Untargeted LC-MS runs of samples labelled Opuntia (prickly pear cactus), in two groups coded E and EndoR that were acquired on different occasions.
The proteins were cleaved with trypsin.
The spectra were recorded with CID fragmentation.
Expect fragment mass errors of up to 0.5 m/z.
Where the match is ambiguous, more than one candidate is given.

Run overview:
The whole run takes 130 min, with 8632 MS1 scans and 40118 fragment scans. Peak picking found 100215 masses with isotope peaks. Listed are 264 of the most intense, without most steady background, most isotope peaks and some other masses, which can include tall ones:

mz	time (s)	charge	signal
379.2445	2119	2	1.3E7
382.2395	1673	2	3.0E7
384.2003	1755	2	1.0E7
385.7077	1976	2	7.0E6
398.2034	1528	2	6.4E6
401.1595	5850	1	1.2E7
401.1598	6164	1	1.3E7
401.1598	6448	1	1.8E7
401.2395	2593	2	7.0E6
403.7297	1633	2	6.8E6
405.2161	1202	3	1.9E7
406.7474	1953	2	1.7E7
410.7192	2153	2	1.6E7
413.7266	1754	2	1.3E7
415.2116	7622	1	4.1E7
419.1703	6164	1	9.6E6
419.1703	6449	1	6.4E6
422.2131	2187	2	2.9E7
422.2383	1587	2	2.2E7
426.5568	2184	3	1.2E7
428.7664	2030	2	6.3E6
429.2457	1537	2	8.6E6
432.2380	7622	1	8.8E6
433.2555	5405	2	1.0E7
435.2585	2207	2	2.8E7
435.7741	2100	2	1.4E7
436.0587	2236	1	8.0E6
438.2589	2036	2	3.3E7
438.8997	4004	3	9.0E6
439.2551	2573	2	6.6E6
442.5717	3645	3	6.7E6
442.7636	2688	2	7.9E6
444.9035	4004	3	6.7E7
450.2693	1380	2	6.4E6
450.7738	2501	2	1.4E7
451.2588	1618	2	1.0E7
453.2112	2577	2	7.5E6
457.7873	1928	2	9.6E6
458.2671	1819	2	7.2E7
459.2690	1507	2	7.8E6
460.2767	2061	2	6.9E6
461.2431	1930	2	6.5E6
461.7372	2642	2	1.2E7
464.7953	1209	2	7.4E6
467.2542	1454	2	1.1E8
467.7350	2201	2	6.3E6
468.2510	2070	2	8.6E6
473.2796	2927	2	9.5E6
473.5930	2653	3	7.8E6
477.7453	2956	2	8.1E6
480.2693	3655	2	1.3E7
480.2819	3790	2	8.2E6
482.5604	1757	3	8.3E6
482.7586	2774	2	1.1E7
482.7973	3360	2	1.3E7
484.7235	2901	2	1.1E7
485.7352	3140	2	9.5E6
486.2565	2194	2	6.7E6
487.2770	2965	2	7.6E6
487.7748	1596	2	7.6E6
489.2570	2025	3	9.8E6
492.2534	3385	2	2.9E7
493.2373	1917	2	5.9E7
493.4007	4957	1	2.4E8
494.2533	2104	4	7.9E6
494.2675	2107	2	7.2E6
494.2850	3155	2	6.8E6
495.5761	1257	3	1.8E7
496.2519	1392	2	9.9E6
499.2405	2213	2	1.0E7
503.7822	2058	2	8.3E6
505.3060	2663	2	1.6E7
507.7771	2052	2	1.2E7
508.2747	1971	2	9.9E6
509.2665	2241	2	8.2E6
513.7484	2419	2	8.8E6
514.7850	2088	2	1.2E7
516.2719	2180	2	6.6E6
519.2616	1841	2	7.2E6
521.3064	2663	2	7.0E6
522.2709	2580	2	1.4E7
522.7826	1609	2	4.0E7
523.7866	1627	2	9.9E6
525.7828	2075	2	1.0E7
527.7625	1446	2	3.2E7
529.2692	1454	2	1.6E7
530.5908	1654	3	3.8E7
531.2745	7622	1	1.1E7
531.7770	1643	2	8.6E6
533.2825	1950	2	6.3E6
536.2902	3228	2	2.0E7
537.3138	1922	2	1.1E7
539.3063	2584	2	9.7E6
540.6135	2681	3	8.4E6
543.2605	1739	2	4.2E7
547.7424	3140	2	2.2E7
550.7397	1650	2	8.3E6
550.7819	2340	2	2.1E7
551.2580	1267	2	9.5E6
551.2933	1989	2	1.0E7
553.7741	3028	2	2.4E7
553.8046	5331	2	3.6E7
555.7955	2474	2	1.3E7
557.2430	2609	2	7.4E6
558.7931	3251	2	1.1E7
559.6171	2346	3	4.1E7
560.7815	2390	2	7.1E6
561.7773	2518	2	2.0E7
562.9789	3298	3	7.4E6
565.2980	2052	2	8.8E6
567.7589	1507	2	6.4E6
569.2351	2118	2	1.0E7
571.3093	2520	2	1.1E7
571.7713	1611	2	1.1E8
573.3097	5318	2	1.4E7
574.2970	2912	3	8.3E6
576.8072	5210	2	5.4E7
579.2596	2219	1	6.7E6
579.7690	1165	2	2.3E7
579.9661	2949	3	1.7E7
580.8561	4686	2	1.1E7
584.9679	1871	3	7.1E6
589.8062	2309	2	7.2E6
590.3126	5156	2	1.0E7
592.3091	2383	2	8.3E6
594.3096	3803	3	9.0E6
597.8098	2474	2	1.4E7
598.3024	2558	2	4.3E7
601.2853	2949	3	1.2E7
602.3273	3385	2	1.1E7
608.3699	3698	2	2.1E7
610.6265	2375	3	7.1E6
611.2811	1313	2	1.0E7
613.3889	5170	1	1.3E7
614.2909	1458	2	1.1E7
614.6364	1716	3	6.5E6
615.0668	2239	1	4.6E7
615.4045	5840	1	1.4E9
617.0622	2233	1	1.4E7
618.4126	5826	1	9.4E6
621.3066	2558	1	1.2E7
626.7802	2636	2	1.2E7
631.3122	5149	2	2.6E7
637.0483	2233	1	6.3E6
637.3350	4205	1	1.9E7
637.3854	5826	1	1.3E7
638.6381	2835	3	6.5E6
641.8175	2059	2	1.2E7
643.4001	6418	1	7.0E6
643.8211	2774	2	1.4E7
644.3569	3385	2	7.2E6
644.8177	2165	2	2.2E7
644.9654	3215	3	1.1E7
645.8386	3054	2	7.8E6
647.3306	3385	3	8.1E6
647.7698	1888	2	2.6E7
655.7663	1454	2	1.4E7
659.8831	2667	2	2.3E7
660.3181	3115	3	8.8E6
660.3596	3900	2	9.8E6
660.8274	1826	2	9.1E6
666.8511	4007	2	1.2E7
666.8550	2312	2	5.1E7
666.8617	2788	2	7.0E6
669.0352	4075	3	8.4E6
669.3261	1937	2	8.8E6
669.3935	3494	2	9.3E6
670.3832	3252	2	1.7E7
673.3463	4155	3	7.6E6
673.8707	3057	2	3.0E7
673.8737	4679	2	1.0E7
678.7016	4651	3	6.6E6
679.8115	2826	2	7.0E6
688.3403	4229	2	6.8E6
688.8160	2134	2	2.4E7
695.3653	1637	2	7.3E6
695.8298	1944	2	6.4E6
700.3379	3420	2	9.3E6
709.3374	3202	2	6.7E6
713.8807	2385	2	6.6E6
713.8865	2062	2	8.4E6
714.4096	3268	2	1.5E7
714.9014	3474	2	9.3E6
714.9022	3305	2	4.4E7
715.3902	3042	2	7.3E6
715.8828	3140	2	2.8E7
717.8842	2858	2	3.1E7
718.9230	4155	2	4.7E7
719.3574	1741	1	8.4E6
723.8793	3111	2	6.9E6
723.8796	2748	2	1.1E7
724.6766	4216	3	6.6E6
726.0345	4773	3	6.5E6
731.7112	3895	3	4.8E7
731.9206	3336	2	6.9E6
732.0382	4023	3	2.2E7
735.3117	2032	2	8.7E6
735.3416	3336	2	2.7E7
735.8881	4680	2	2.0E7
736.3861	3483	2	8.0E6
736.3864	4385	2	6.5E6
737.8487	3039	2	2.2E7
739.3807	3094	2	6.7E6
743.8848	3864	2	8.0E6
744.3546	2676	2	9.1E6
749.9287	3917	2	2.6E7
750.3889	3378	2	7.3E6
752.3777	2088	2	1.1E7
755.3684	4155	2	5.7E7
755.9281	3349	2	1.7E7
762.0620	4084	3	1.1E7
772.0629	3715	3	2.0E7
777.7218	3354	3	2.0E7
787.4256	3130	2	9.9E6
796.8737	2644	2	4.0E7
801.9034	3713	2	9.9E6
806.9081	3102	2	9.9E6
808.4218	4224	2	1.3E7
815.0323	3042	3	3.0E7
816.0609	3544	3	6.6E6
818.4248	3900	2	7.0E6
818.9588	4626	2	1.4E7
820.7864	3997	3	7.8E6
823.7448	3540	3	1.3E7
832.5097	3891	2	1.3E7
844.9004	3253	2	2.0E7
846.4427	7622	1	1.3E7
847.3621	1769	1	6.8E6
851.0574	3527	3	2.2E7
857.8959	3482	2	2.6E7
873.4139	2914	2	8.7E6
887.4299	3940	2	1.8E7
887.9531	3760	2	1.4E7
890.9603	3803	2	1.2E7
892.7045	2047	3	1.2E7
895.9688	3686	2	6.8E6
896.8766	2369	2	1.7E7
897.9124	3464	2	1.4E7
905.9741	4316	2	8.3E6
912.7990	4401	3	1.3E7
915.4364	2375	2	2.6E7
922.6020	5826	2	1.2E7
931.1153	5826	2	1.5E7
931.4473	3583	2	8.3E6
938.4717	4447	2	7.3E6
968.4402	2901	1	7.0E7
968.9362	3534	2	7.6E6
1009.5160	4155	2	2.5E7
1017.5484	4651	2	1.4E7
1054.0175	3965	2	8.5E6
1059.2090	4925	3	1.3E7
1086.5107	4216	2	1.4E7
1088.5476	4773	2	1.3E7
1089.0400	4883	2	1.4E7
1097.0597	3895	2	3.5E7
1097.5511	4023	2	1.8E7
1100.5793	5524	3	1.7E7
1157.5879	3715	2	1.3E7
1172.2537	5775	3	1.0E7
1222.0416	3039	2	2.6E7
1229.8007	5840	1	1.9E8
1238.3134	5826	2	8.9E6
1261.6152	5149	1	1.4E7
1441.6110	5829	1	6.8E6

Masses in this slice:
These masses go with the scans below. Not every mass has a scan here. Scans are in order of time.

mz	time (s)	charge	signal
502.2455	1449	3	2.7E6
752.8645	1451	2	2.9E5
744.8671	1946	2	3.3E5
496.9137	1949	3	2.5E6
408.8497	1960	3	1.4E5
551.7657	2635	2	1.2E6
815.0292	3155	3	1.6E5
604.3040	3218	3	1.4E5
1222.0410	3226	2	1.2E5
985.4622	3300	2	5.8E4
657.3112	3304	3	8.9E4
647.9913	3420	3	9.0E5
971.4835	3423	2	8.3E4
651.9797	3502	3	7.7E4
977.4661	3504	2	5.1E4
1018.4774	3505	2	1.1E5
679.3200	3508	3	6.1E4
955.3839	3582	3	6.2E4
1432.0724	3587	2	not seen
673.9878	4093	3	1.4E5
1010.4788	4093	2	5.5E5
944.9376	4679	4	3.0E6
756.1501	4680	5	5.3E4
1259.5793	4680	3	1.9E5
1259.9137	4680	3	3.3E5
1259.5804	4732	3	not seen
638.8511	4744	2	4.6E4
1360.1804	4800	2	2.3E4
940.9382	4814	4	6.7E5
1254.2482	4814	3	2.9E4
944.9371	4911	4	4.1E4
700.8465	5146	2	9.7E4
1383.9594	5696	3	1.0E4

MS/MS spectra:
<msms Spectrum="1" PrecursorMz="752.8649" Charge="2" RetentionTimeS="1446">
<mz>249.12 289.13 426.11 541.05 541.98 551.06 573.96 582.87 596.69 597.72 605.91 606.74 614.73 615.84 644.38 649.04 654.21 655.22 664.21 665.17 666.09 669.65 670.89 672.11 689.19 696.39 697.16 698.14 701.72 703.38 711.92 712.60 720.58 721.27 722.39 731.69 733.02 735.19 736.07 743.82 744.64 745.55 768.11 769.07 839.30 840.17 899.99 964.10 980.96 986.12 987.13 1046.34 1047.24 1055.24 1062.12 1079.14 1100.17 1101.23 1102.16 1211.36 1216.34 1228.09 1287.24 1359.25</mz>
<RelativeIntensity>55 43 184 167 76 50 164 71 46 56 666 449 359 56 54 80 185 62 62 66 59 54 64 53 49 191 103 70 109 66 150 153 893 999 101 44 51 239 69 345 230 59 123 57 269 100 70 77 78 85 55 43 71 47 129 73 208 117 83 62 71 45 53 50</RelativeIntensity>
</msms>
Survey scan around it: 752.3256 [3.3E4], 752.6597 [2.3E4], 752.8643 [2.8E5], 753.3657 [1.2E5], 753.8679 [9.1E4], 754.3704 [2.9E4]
Leading candidate: LYQNM(+15.99)ANLDHAAK 99%
Identified fragments: 289.13 y3; 426.11 y4; 541.05 y5; 654.21 y6; 768.11 y7; 839.30 y8; 986.12 y9; 1100.17 y10; 614.73 y11++; 696.39 y12++; 964.10 b8; 1079.14 b9; 1216.34 b10; 1287.24 b11; 1211.36 y11-NH3; 605.91 y11-H2O++; 649.04 b5-NH3; 1062.12 b9-NH3; 249.12 a2; 743.82 parent-H2O++; 541.98 y5 13C; 655.22 y6 13C; 769.07 y7 13C; 840.17 y8 13C; 987.13 y9 13C; 1101.23 y10 13C

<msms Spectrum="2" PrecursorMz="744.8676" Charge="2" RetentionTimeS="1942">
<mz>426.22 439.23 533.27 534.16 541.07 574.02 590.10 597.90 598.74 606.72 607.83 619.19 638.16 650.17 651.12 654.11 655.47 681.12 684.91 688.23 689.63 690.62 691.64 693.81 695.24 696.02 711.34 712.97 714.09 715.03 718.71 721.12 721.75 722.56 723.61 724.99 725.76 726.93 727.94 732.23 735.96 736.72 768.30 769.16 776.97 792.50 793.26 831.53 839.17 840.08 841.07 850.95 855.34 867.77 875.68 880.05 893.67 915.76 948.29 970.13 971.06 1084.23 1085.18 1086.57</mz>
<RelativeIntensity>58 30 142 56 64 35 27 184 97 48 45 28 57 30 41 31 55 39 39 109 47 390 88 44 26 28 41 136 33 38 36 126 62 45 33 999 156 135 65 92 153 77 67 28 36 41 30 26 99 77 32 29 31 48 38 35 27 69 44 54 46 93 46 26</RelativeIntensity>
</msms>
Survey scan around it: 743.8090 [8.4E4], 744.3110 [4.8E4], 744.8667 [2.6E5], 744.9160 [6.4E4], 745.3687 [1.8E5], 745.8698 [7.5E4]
Compared with scan 1, the neutral mass is about 15.99 Da lighter. The peaks in common include scan 1's y4, y5, y6, y7 and y8. Moved by the same mass, divided by the ion's charge: that scan's b8 to 948.29, y10 to 1084.23, y12++ to 688.23.
Leading candidate: LYQNMANLDHAAK 99%
Identified fragments: 426.22 y4; 541.07 y5; 654.11 y6; 768.30 y7; 839.17 y8; 1084.23 y10; 688.23 y12++; 650.17 b5; 721.12 b6; 948.29 b8; 597.90 y11-H2O++; 735.96 parent-H2O++; 769.16 y7 13C; 1085.18 y10 13C

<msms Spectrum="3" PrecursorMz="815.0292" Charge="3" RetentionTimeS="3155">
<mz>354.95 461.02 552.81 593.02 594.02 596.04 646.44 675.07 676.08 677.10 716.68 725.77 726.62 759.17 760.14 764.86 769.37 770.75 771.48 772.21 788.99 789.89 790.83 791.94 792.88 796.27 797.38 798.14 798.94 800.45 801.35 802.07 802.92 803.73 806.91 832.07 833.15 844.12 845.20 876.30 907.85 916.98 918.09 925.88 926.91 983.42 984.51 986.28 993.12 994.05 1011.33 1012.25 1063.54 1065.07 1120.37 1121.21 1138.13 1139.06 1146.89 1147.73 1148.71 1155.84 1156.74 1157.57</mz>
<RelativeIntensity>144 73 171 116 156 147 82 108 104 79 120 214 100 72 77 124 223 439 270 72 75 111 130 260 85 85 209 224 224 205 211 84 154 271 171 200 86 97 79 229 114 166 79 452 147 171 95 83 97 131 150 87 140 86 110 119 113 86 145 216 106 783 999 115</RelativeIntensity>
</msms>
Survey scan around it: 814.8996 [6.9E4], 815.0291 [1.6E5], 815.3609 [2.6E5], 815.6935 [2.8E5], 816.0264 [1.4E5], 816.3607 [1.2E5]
Leading candidate: WLATDKEPYSTSASVDVDC(+57.02)NAN 99%
Identified fragments: 593.02 y5; 986.28 y18++; 552.81 b9++; 725.77 b13++; 769.37 b14++; 925.88 b17++; 983.42 b18++; 1155.84 b21++; 461.02 y4-NH3; 1063.54 b19++ or y20-H2O++

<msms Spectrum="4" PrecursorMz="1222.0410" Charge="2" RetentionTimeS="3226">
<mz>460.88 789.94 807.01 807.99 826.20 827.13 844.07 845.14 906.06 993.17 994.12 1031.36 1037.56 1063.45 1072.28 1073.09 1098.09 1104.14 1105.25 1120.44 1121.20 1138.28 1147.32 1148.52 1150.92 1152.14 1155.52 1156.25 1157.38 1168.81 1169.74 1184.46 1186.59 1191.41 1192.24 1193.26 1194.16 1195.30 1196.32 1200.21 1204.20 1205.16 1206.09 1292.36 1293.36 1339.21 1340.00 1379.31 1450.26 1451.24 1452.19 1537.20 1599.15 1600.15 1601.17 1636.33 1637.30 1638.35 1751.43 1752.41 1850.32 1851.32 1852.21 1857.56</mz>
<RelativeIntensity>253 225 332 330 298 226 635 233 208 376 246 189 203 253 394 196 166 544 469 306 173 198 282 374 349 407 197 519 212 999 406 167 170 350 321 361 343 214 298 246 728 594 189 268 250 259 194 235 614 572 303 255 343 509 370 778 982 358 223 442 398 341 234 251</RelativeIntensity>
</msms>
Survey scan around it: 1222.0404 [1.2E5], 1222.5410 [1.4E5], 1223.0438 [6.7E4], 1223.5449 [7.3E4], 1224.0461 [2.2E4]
Leading candidate: WLATDKEPYSTSASVDVDC(+57.02)NAN 99%
Identified fragments: 807.01 y7; 906.06 y8; 993.17 y9; 1339.21 y13; 1072.28 y20++; 844.07 b7; 1104.14 b9; 1191.41 b10; 1292.36 b11; 1379.31 b12; 1450.26 b13; 1636.33 b15; 1751.43 b16; 1120.44 b20++; 460.88 y4-NH3; 789.94 y7-NH3; 826.20 b7-H2O; 1063.45 b19++ or y20-H2O++; 845.14 b7 13C; 994.12 y9 13C; 1105.25 b9 13C; 1192.24 b10 13C; 1293.36 b11 13C; 1451.24 b13 13C; 1637.30 b15 13C

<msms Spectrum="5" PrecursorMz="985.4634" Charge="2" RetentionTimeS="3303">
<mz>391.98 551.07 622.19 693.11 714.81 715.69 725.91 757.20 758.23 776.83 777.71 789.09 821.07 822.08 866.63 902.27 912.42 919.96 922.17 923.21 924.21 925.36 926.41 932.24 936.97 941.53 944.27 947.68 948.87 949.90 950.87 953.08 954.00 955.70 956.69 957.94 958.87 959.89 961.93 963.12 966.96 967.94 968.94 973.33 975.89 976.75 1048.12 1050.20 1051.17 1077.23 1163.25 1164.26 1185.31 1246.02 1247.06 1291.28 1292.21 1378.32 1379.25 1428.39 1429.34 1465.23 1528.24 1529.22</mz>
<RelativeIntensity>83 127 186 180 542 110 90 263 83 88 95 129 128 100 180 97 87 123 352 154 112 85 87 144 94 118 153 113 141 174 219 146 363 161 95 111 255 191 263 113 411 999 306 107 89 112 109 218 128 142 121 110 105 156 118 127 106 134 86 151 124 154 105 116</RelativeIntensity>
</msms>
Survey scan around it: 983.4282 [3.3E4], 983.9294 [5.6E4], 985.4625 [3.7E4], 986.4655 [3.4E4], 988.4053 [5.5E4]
Leading candidate: M(+15.99)EDLSSQLQTQAAEQFK 99%
Identified fragments: 551.07 y4; 622.19 y5; 693.11 y6; 821.07 y7; 922.17 y8; 1050.20 y9; 1163.25 y10; 1291.28 y11; 1378.32 y12; 391.98 b3; 1048.12 b9; 789.09 b7-H2O; 902.27 b8-H2O; 923.21 y8 13C; 1051.17 y9 13C; 1164.26 y10 13C; 1292.21 y11 13C; 1379.25 y12 13C

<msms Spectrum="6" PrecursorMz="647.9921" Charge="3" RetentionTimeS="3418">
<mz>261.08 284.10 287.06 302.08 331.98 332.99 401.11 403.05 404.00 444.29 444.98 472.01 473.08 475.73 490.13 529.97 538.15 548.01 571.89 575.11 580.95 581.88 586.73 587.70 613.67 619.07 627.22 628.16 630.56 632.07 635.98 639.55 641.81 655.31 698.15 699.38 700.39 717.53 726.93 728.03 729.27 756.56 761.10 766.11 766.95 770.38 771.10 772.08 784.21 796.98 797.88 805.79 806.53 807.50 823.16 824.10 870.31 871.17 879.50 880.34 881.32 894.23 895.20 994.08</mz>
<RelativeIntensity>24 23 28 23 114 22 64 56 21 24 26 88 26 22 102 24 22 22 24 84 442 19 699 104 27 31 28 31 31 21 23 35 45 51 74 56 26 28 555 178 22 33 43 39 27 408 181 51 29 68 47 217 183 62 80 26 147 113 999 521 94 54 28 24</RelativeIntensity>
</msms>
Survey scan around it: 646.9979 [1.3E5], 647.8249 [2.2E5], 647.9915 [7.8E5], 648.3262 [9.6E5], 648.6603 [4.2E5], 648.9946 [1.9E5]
Leading candidate: AIFASGSPFDPVEYEGKK 90%
Identified fragments: 698.15 y12++; 726.93 y13++; 770.38 y14++; 879.50 y16++; 586.73 y16+++; 403.05 b4; 490.13 b5; 870.31 y16-H2O++; 472.01 b5-H2O; 331.98 y3 or b3; 805.79 y15++ or b15++; 404.00 b4 13C; 473.08 b5-H2O 13C

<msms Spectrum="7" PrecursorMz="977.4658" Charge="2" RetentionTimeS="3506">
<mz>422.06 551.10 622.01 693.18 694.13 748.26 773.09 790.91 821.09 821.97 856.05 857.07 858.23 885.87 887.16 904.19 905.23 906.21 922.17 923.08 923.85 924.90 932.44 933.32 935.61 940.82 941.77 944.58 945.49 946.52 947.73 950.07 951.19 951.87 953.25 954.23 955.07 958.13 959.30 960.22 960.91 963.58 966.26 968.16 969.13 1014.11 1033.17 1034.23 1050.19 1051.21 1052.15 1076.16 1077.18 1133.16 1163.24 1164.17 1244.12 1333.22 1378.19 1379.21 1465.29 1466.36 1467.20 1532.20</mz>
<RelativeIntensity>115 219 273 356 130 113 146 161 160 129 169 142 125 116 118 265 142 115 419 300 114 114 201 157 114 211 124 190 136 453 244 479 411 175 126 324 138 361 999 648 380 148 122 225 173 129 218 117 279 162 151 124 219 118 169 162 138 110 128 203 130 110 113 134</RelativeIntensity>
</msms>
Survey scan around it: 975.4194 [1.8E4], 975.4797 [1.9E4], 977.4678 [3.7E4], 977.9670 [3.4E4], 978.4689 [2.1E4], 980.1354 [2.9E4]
Compared with scan 5, this peptide measures about 16.00 Da lighter. The peaks in common include scan 5's y4, y5, y6, y7, y8, y9 and y10.
Leading candidate: MEDLSSQLQTQAAEQFK 99%
Identified fragments: 422.06 y3; 551.10 y4; 622.01 y5; 693.18 y6; 821.09 y7; 922.17 y8; 1050.19 y9; 1163.24 y10; 1465.29 y13; 790.91 b7; 904.19 b8; 1133.16 b10; 773.09 b7-H2O; 887.16 b8-NH3; 1014.11 b9-H2O; 968.16 parent-H2O++; 694.13 y6 13C; 905.23 b8 13C; 923.08 y8 13C; 1051.21 y9 13C; 1466.36 y13 13C

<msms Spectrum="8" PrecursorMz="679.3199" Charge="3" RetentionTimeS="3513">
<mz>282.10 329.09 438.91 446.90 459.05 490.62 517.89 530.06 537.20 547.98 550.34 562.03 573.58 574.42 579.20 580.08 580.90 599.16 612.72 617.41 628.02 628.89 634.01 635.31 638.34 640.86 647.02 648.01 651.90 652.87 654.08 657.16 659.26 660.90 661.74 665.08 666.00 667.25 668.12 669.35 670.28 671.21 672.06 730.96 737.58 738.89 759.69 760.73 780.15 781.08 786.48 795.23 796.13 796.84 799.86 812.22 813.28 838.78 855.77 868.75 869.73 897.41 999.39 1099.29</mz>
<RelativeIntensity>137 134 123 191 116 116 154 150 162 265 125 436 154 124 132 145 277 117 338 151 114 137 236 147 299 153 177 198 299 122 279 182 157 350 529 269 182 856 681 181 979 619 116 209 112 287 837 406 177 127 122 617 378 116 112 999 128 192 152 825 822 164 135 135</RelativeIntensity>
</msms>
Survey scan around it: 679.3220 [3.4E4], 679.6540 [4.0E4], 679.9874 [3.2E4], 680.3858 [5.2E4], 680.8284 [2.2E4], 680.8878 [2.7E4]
Leading candidate: (+42.01)-GSLM(+15.99)AGWDSPVKDPNFEK 99%
Identified fragments: 537.20 y4; 638.34 y11++; 759.69 y13++; 795.23 y14++; 868.75 y15++; 282.10 b3-H2O

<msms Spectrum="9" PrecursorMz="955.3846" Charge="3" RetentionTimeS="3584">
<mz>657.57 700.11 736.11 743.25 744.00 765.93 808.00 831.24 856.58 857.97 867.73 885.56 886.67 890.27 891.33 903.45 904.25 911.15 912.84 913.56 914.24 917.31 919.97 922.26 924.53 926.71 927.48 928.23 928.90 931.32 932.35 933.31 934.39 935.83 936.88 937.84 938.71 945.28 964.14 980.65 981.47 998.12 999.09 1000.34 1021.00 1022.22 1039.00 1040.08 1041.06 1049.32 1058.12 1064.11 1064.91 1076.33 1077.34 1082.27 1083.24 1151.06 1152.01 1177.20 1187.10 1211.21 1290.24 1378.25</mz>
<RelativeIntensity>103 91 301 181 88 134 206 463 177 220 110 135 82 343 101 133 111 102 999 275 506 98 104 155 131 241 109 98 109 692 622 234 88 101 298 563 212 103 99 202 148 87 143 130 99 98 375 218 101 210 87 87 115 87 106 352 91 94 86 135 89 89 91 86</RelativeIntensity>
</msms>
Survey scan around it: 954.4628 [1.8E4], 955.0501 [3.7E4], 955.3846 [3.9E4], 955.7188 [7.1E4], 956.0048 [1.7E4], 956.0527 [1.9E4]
Leading candidate: DDTGDFDSGEPLEGNYGDNEPDDYVK as its M+1 isotope 90%
Identified fragments: 736.11 y6; 743.25 y13++; 808.00 y14++; 912.84 y16++; 885.56 b17++

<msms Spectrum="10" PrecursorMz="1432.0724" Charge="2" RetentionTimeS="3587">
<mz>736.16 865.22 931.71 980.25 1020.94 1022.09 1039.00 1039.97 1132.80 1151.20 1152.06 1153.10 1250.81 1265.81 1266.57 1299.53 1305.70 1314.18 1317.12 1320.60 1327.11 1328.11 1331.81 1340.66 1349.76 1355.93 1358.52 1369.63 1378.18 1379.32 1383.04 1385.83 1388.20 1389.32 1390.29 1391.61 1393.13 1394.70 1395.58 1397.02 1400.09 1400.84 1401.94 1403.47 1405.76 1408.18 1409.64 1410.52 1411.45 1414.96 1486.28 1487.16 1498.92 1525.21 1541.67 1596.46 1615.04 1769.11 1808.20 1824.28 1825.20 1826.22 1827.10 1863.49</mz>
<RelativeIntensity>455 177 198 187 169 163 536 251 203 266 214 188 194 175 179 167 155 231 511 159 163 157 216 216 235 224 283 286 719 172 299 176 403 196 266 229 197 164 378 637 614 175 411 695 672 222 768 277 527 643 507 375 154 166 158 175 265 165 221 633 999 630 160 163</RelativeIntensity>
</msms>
Leading candidate: DDTGDFDSGEPLEGNYGDNEPDDYVK 90%
Identified fragments: 736.16 y6; 865.22 y7; 1151.20 y10; 1314.18 y11; 1266.57 y23++; 1317.12 y24++; 1039.00 b10; 1378.18 b13; 1596.46 y14-H2O; 1020.94 b10-H2O; 1039.97 b10 13C; 1152.06 y10 13C; 1379.32 b13 13C

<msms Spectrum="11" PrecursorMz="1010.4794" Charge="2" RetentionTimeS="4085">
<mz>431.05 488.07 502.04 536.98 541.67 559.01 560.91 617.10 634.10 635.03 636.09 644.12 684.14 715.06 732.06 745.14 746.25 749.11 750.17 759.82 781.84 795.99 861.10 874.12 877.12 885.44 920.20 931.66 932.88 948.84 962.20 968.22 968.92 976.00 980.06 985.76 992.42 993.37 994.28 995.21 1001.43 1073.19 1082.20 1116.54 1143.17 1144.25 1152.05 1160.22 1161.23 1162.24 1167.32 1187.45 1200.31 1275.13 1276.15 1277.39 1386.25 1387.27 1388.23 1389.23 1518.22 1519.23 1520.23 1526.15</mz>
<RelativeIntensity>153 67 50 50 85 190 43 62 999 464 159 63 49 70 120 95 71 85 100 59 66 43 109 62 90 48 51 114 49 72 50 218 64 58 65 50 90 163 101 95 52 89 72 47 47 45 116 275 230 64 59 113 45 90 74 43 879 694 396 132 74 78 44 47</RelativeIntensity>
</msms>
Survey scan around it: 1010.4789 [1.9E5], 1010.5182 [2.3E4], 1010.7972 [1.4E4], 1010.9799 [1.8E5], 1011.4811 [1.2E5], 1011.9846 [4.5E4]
Against scan 8, the neutral mass is about 15.99 Da lighter. The peaks in common include that scan's y4 and y13++. Shifted by that mass, divided by the ion's charge: scan 8's y15++ to 861.10.
Leading candidate: (+42.01)-GSLMAGWDSPVKDPNFEK 99%
Identified fragments: 536.98 y4; 634.10 y5; 749.11 y6; 877.12 y7; 1073.19 y9; 1160.22 y10; 1275.13 y11; 759.82 y13++; 861.10 y15++; 431.05 b4; 502.04 b5; 559.01 b6; 745.14 b7; 1143.17 b11; 1386.25 b13; 617.10 y5-NH3; 732.06 y6-NH3; 1001.43 parent-H2O++; 635.03 y5 13C; 1161.23 y10 13C; 1276.15 y11 13C; 1387.27 b13 13C

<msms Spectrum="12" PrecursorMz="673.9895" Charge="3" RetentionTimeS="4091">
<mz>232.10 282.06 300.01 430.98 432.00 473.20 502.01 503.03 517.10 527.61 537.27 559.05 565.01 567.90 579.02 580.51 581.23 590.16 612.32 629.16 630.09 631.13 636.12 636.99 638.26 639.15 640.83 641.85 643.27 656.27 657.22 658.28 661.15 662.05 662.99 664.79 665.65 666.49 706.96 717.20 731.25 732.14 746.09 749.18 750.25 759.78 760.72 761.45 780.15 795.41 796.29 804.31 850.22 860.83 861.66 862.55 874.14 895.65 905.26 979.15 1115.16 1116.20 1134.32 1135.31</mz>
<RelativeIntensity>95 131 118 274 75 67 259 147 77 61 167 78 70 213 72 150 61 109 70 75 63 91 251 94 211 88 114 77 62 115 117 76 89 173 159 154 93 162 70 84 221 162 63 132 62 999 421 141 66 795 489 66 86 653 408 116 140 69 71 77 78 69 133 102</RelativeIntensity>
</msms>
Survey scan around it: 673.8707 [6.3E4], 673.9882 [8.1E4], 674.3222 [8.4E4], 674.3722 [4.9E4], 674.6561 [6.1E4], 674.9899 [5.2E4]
The same neutral mass as scan 11, in a different charge state and at about the same time. Recurring here: scan 11's b4, b5, b6, y6, y13++ and y15++.
Leading candidate: (+42.01)-GSLMAGWDSPVKDPNFEK 90%
Identified fragments: 749.18 y6; 580.51 y10++; 638.26 y11++; 759.78 y13++; 795.41 y14++; 860.83 y15++; 300.01 b3; 430.98 b4; 502.01 b5; 559.05 b6; 636.12 b12++; 629.16 y11-H2O++; 282.06 b3-H2O; 717.20 a7; 537.27 y4 or y9++; 731.25 y12++ or y6-H2O; 432.00 b4 13C; 750.25 y6 13C

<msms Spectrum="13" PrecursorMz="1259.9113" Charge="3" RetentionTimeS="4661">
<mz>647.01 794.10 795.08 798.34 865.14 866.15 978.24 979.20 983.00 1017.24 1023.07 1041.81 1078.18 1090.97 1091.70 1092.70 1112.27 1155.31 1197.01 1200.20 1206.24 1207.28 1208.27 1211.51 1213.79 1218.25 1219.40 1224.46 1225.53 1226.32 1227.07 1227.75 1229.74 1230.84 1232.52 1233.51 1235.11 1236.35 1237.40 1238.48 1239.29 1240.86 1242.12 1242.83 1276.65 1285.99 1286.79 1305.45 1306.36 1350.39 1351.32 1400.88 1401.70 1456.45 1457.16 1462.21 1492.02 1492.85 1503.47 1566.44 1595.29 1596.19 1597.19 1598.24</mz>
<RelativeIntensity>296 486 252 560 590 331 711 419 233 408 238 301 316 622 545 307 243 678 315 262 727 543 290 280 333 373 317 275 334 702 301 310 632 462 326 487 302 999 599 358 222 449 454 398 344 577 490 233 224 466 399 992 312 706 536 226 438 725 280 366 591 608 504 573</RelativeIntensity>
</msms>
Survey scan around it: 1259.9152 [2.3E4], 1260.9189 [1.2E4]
Leading candidate: LC(+57.02)HM(+15.99)TLSHDNTGPDPSWDVEYVEVIAFTDNAVK as its M+1 isotope 50%; else LC(+57.02)HM(+15.99)TLSHDN(+0.98)TGPDPSWDVEYVEVIAFTDNAVK 25%; else something unlisted 25%
Identified fragments (best match): 647.01 y6; 794.10 y7; 865.14 y8; 978.24 y9; 1206.24 y11; 1305.45 y12; 1091.70 y19++; 1226.32 y22++; 1276.65 y23++; 1503.47 y27++; 1595.29 b14; 798.34 b14++; 983.00 b17++; 1236.35 b21++; 1285.99 b22++; 1350.39 b23++; 1456.45 b25++; 1492.02 b26++; 1462.21 b13-H2O; 795.08 y7 13C; 866.15 y8 13C; 979.20 y9 13C; 1207.28 y11 13C; 1306.36 y12 13C; 1596.19 b14 13C

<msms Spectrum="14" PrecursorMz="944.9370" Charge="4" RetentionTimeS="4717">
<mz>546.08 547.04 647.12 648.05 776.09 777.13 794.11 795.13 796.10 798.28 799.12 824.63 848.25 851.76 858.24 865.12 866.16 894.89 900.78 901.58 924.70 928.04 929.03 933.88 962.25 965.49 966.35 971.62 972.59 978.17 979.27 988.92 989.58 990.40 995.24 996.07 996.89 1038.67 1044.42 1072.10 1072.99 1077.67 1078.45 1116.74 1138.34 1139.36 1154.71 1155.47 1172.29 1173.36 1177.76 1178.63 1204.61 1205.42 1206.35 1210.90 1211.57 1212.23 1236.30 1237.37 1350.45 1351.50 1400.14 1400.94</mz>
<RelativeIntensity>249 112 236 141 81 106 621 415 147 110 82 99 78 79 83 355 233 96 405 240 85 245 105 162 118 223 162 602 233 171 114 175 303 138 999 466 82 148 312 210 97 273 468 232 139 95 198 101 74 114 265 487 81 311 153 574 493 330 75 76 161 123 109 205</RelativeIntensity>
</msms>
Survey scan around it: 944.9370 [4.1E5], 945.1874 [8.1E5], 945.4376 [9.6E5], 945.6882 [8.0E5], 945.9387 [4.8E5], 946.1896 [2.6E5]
Leading candidate: LC(+57.02)HM(+15.99)TLSHDNTGPDPSWDVEYVEVIAFTDNAVK 90%
Identified fragments: 546.08 y5; 647.12 y6; 794.11 y7; 865.12 y8; 798.28 b14++; 1154.71 b20++; 1236.30 b21++; 824.63 b21+++; 1350.45 b23++; 900.78 b23+++; 1400.14 b24++; 971.62 b25+++; 995.24 b26+++; 1210.90 b32+++; 776.09 y7-H2O; 777.13 y7-NH3; 848.25 y8-NH3; 978.17 y9 or b8-H2O; 547.04 y5 13C; 795.13 y7 13C; 866.16 y8 13C

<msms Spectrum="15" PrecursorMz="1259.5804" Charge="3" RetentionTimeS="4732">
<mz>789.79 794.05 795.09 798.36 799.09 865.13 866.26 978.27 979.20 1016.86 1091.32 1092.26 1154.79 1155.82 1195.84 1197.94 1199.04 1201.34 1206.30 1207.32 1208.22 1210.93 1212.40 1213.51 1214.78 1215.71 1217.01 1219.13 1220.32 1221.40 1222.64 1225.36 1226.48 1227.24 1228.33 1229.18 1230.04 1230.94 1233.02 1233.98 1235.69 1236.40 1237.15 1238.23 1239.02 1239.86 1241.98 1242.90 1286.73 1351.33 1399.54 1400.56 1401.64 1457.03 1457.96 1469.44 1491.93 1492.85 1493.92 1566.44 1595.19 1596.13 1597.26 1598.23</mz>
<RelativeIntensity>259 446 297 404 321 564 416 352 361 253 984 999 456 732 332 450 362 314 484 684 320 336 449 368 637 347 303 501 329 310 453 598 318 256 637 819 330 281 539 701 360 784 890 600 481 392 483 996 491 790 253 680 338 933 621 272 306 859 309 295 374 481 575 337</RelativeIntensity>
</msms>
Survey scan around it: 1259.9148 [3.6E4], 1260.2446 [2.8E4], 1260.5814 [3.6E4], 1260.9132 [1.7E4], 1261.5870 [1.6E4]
Same neutral mass as scan 14, in a different charge state and at about the same time. Shared peaks include that scan's b20++, b21++, y7 and y8.
Leading candidate: LC(+57.02)HM(+15.99)TLSHDNTGPDPSWDVEYVEVIAFTDNAVK 90%
Identified fragments: 794.05 y7; 865.13 y8; 978.27 y9; 1206.30 y11; 1091.32 y19++; 1225.36 b10; 1154.79 b20++; 1236.40 b21++; 1491.93 b26++; 795.09 y7 13C; 1226.48 b10 13C

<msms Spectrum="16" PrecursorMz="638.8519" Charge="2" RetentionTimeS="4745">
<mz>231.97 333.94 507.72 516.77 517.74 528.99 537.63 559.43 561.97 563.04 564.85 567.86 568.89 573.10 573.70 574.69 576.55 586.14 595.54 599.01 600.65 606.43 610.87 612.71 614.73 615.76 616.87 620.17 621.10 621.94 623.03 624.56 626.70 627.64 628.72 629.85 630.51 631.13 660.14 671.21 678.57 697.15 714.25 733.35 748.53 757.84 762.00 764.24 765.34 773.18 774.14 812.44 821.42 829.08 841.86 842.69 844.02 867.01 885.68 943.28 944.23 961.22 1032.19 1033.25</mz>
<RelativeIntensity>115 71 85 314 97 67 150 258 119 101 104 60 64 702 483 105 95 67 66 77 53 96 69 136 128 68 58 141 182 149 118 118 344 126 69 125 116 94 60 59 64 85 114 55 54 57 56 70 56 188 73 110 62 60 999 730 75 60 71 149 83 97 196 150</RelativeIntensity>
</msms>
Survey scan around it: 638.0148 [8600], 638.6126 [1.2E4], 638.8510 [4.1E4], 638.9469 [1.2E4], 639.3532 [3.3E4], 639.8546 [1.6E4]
Leading candidate: unidentified

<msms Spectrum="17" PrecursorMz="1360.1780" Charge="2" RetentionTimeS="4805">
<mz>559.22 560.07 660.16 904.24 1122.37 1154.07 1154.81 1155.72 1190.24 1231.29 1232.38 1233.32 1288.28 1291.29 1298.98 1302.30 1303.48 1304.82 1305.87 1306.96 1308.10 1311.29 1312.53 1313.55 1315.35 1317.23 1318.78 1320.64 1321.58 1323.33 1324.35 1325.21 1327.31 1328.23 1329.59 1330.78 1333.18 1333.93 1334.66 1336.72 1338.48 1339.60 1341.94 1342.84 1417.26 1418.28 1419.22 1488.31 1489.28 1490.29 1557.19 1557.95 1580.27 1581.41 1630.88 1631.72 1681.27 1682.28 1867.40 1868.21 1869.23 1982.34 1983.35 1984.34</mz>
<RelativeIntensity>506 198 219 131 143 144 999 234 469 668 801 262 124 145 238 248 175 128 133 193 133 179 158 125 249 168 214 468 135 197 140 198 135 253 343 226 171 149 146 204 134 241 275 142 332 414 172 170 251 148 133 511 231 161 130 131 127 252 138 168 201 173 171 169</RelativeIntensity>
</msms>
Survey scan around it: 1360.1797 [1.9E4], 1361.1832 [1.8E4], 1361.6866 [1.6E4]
Leading candidate: QVLAPEVDWTYGEPTEMLTPITTK 90%
Identified fragments: 559.22 y5; 660.16 y6; 904.24 y8; 1231.29 y11; 1417.26 y13; 1154.81 y20++; 1190.24 y21++; 1302.30 b11; 1488.31 b13; 1122.37 b10-NH3; 560.07 y5 13C; 1303.48 b11 13C

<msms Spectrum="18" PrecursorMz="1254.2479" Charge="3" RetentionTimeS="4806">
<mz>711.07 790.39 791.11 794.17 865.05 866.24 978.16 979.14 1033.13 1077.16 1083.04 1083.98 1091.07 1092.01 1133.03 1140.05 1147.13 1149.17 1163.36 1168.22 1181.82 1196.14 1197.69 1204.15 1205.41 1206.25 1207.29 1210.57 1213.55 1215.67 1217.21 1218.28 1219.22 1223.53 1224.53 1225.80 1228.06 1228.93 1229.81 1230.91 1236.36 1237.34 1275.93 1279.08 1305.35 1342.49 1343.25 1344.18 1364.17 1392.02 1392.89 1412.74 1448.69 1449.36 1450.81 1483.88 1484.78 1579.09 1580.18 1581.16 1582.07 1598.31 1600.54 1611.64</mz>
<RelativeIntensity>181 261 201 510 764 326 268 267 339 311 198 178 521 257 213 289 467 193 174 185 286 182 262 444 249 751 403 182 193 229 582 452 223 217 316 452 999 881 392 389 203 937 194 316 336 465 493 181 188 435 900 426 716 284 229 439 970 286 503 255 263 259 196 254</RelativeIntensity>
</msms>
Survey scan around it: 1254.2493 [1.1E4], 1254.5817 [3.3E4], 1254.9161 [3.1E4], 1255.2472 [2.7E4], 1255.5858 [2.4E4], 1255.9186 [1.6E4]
Compared with scan 14, the neutral mass is about 16.00 Da lighter. Shared peaks include scan 14's y7 and y8. Shifted by that mass, divided by the ion's charge: that scan's b20++ to 1147.13, b21++ to 1228.06, b23++ to 1342.49, b24++ to 1392.02, b32+++ to 1205.41.
Leading candidate: LC(+57.02)HMTLSHDNTGPDPSWDVEYVEVIAFTDNAVK 90%
Identified fragments: 794.17 y7; 865.05 y8; 978.16 y9; 1077.16 y10; 1206.25 y11; 1305.35 y12; 1091.07 y19++; 1197.69 y21++; 1225.80 y22++; 1033.13 b18++; 1147.13 b20++; 1228.06 b21++; 1342.49 b23++; 1392.02 b24++; 1448.69 b25++; 1483.88 b26++; 1205.41 b32+++; 866.24 y8 13C; 1207.29 y11 13C

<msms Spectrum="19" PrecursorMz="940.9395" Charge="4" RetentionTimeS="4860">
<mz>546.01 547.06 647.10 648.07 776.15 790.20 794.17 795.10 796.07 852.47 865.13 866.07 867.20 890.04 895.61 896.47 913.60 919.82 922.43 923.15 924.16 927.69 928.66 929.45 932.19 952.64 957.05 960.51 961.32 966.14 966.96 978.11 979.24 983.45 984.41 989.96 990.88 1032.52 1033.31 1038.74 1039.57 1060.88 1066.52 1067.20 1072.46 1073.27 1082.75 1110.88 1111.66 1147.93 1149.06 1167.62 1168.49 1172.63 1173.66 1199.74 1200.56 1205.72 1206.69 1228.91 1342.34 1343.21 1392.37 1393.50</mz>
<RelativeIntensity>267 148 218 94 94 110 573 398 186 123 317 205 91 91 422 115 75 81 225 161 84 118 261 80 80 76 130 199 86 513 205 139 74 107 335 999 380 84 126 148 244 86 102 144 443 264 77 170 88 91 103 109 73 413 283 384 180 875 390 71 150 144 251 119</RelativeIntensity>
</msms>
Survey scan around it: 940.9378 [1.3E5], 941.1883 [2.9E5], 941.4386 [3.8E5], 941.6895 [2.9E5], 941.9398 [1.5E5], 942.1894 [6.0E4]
Same neutral mass as scan 18, at another charge. The peaks in common include that scan's b23++, b24++, b32+++, y7 and y8.
Leading candidate: LC(+57.02)HMTLSHDNTGPDPSWDVEYVEVIAFTDNAVK 90%
Identified fragments: 546.01 y5; 647.10 y6; 794.17 y7; 865.13 y8; 1149.06 y20++; 790.20 b14++; 1228.91 b21++; 1342.34 b23++; 895.61 b23+++; 1392.37 b24++; 989.96 b26+++; 1072.46 b28+++; 1110.88 b29+++; 1172.63 b31+++; 1205.72 b32+++; 776.15 y7-H2O; 966.14 b25+++ or b17-H2O++; 648.07 y6 13C; 866.07 y8 13C

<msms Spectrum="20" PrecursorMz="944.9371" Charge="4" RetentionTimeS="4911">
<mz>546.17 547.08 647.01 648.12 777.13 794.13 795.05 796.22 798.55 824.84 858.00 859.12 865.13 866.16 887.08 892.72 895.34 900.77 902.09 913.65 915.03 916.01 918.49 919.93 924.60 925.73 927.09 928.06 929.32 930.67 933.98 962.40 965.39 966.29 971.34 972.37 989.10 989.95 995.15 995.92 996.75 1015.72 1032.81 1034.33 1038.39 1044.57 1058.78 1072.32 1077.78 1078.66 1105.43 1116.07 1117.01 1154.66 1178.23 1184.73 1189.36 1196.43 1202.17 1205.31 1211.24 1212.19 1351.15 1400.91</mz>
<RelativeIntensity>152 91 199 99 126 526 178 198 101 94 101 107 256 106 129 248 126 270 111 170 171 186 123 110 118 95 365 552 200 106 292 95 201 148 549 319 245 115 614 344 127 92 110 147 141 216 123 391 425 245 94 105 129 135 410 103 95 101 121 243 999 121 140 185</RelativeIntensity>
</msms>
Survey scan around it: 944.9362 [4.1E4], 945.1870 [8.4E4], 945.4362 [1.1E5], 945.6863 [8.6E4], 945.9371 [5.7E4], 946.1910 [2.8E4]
Same neutral mass as scan 15, in a different charge state, but 3 min later. Shared peaks include scan 15's b20++, y7 and y8.
Leading candidate: LC(+57.02)HM(+15.99)TLSHDNTGPDPSWDVEYVEVIAFTDNAVK 90%
Identified fragments: 546.17 y5; 647.01 y6; 794.13 y7; 865.13 y8; 859.12 b7; 1154.66 b20++; 971.34 b25+++; 995.15 b26+++; 1077.78 b28+++; 777.13 y7-NH3; 648.12 y6 13C; 795.05 y7 13C; 866.16 y8 13C

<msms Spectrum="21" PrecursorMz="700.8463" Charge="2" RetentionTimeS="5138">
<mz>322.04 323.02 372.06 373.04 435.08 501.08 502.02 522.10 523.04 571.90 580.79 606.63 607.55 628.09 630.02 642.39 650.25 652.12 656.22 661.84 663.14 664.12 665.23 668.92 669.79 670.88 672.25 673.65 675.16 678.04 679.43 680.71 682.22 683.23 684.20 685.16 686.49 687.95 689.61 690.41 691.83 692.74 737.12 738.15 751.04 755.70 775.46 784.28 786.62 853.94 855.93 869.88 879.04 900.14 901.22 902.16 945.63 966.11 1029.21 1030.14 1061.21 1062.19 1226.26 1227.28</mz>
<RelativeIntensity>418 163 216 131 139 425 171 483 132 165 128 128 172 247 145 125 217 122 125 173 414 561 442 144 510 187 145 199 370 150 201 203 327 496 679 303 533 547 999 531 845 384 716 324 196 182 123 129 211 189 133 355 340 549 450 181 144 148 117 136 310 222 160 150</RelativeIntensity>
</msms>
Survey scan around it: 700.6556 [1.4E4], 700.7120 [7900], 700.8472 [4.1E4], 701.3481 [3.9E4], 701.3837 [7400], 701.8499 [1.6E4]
Leading candidate: (-17.03)-QFLEYSQSLFR 99%
Identified fragments: 322.04 y2; 435.08 y3; 522.10 y4; 650.25 y5; 737.12 y6; 900.14 y7; 1029.21 y8; 571.90 y9++; 372.06 b3; 501.08 b4; 664.12 b5; 751.04 b6; 966.11 b8; 1226.26 b10; 691.83 parent-H2O++; 502.02 b4 13C; 523.04 y4 13C; 738.15 y6 13C; 1227.28 b10 13C

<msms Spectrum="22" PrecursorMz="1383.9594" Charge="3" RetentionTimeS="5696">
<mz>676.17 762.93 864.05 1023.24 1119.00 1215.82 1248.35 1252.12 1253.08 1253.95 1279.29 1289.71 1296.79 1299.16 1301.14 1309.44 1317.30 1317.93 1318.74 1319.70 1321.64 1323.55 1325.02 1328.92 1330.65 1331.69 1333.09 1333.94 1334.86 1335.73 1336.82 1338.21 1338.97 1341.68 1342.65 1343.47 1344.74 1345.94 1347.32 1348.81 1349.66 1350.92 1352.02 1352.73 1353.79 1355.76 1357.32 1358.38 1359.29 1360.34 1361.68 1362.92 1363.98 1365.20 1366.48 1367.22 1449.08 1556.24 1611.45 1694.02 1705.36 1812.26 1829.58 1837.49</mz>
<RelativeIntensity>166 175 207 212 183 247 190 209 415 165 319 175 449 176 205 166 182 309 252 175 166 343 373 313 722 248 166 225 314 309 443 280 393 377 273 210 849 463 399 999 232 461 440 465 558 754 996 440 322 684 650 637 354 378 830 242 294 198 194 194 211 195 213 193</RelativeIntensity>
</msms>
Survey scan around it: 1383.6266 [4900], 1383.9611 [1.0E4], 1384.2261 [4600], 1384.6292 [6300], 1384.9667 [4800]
Leading candidate: TYDDGAGDVDRDFEALALDLTGEGDTAITEASTSSIADDR as its M+1 isotope 55%; else something unlisted 45%
Identified fragments: 676.17 y6; 1361.68 y27++; 1357.32 b26++; 1449.08 b28++; 1694.02 b33++; 1837.49 b36++

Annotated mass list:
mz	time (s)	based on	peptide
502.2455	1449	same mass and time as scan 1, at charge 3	LYQNM(+15.99)ANLDHAAK
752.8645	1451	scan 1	LYQNM(+15.99)ANLDHAAK
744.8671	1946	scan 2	LYQNMANLDHAAK
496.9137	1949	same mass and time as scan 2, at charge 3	LYQNMANLDHAAK
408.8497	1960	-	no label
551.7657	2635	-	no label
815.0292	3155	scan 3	WLATDKEPYSTSASVDVDC(+57.02)NAN
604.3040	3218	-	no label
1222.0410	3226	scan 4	WLATDKEPYSTSASVDVDC(+57.02)NAN
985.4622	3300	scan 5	M(+15.99)EDLSSQLQTQAAEQFK
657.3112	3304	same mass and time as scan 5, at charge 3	M(+15.99)EDLSSQLQTQAAEQFK
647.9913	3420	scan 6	AIFASGSPFDPVEYEGKK
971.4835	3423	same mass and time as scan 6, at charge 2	AIFASGSPFDPVEYEGKK
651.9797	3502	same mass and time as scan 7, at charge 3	MEDLSSQLQTQAAEQFK
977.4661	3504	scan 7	MEDLSSQLQTQAAEQFK
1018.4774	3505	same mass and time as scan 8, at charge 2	(+42.01)-GSLM(+15.99)AGWDSPVKDPNFEK
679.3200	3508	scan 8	(+42.01)-GSLM(+15.99)AGWDSPVKDPNFEK
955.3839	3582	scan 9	DDTGDFDSGEPLEGNYGDNEPDDYVK as its M+1 isotope
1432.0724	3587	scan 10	DDTGDFDSGEPLEGNYGDNEPDDYVK
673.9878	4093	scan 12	(+42.01)-GSLMAGWDSPVKDPNFEK
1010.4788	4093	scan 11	(+42.01)-GSLMAGWDSPVKDPNFEK
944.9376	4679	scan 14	LC(+57.02)HM(+15.99)TLSHDNTGPDPSWDVEYVEVIAFTDNAVK
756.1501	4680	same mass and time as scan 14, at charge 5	LC(+57.02)HM(+15.99)TLSHDNTGPDPSWDVEYVEVIAFTDNAVK
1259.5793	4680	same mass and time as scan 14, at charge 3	LC(+57.02)HM(+15.99)TLSHDNTGPDPSWDVEYVEVIAFTDNAVK
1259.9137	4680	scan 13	LC(+57.02)HM(+15.99)TLSHDNTGPDPSWDVEYVEVIAFTDNAVK as its M+1 isotope (uncertain)
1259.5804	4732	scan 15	LC(+57.02)HM(+15.99)TLSHDNTGPDPSWDVEYVEVIAFTDNAVK
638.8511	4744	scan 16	no label
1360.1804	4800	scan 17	QVLAPEVDWTYGEPTEMLTPITTK
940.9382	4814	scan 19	LC(+57.02)HMTLSHDNTGPDPSWDVEYVEVIAFTDNAVK
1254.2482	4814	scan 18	LC(+57.02)HMTLSHDNTGPDPSWDVEYVEVIAFTDNAVK
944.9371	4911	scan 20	LC(+57.02)HM(+15.99)TLSHDNTGPDPSWDVEYVEVIAFTDNAVK
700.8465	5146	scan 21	(-17.03)-QFLEYSQSLFR
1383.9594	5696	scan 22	TYDDGAGDVDRDFEALALDLTGEGDTAITEASTSSIADDR as its M+1 isotope (uncertain)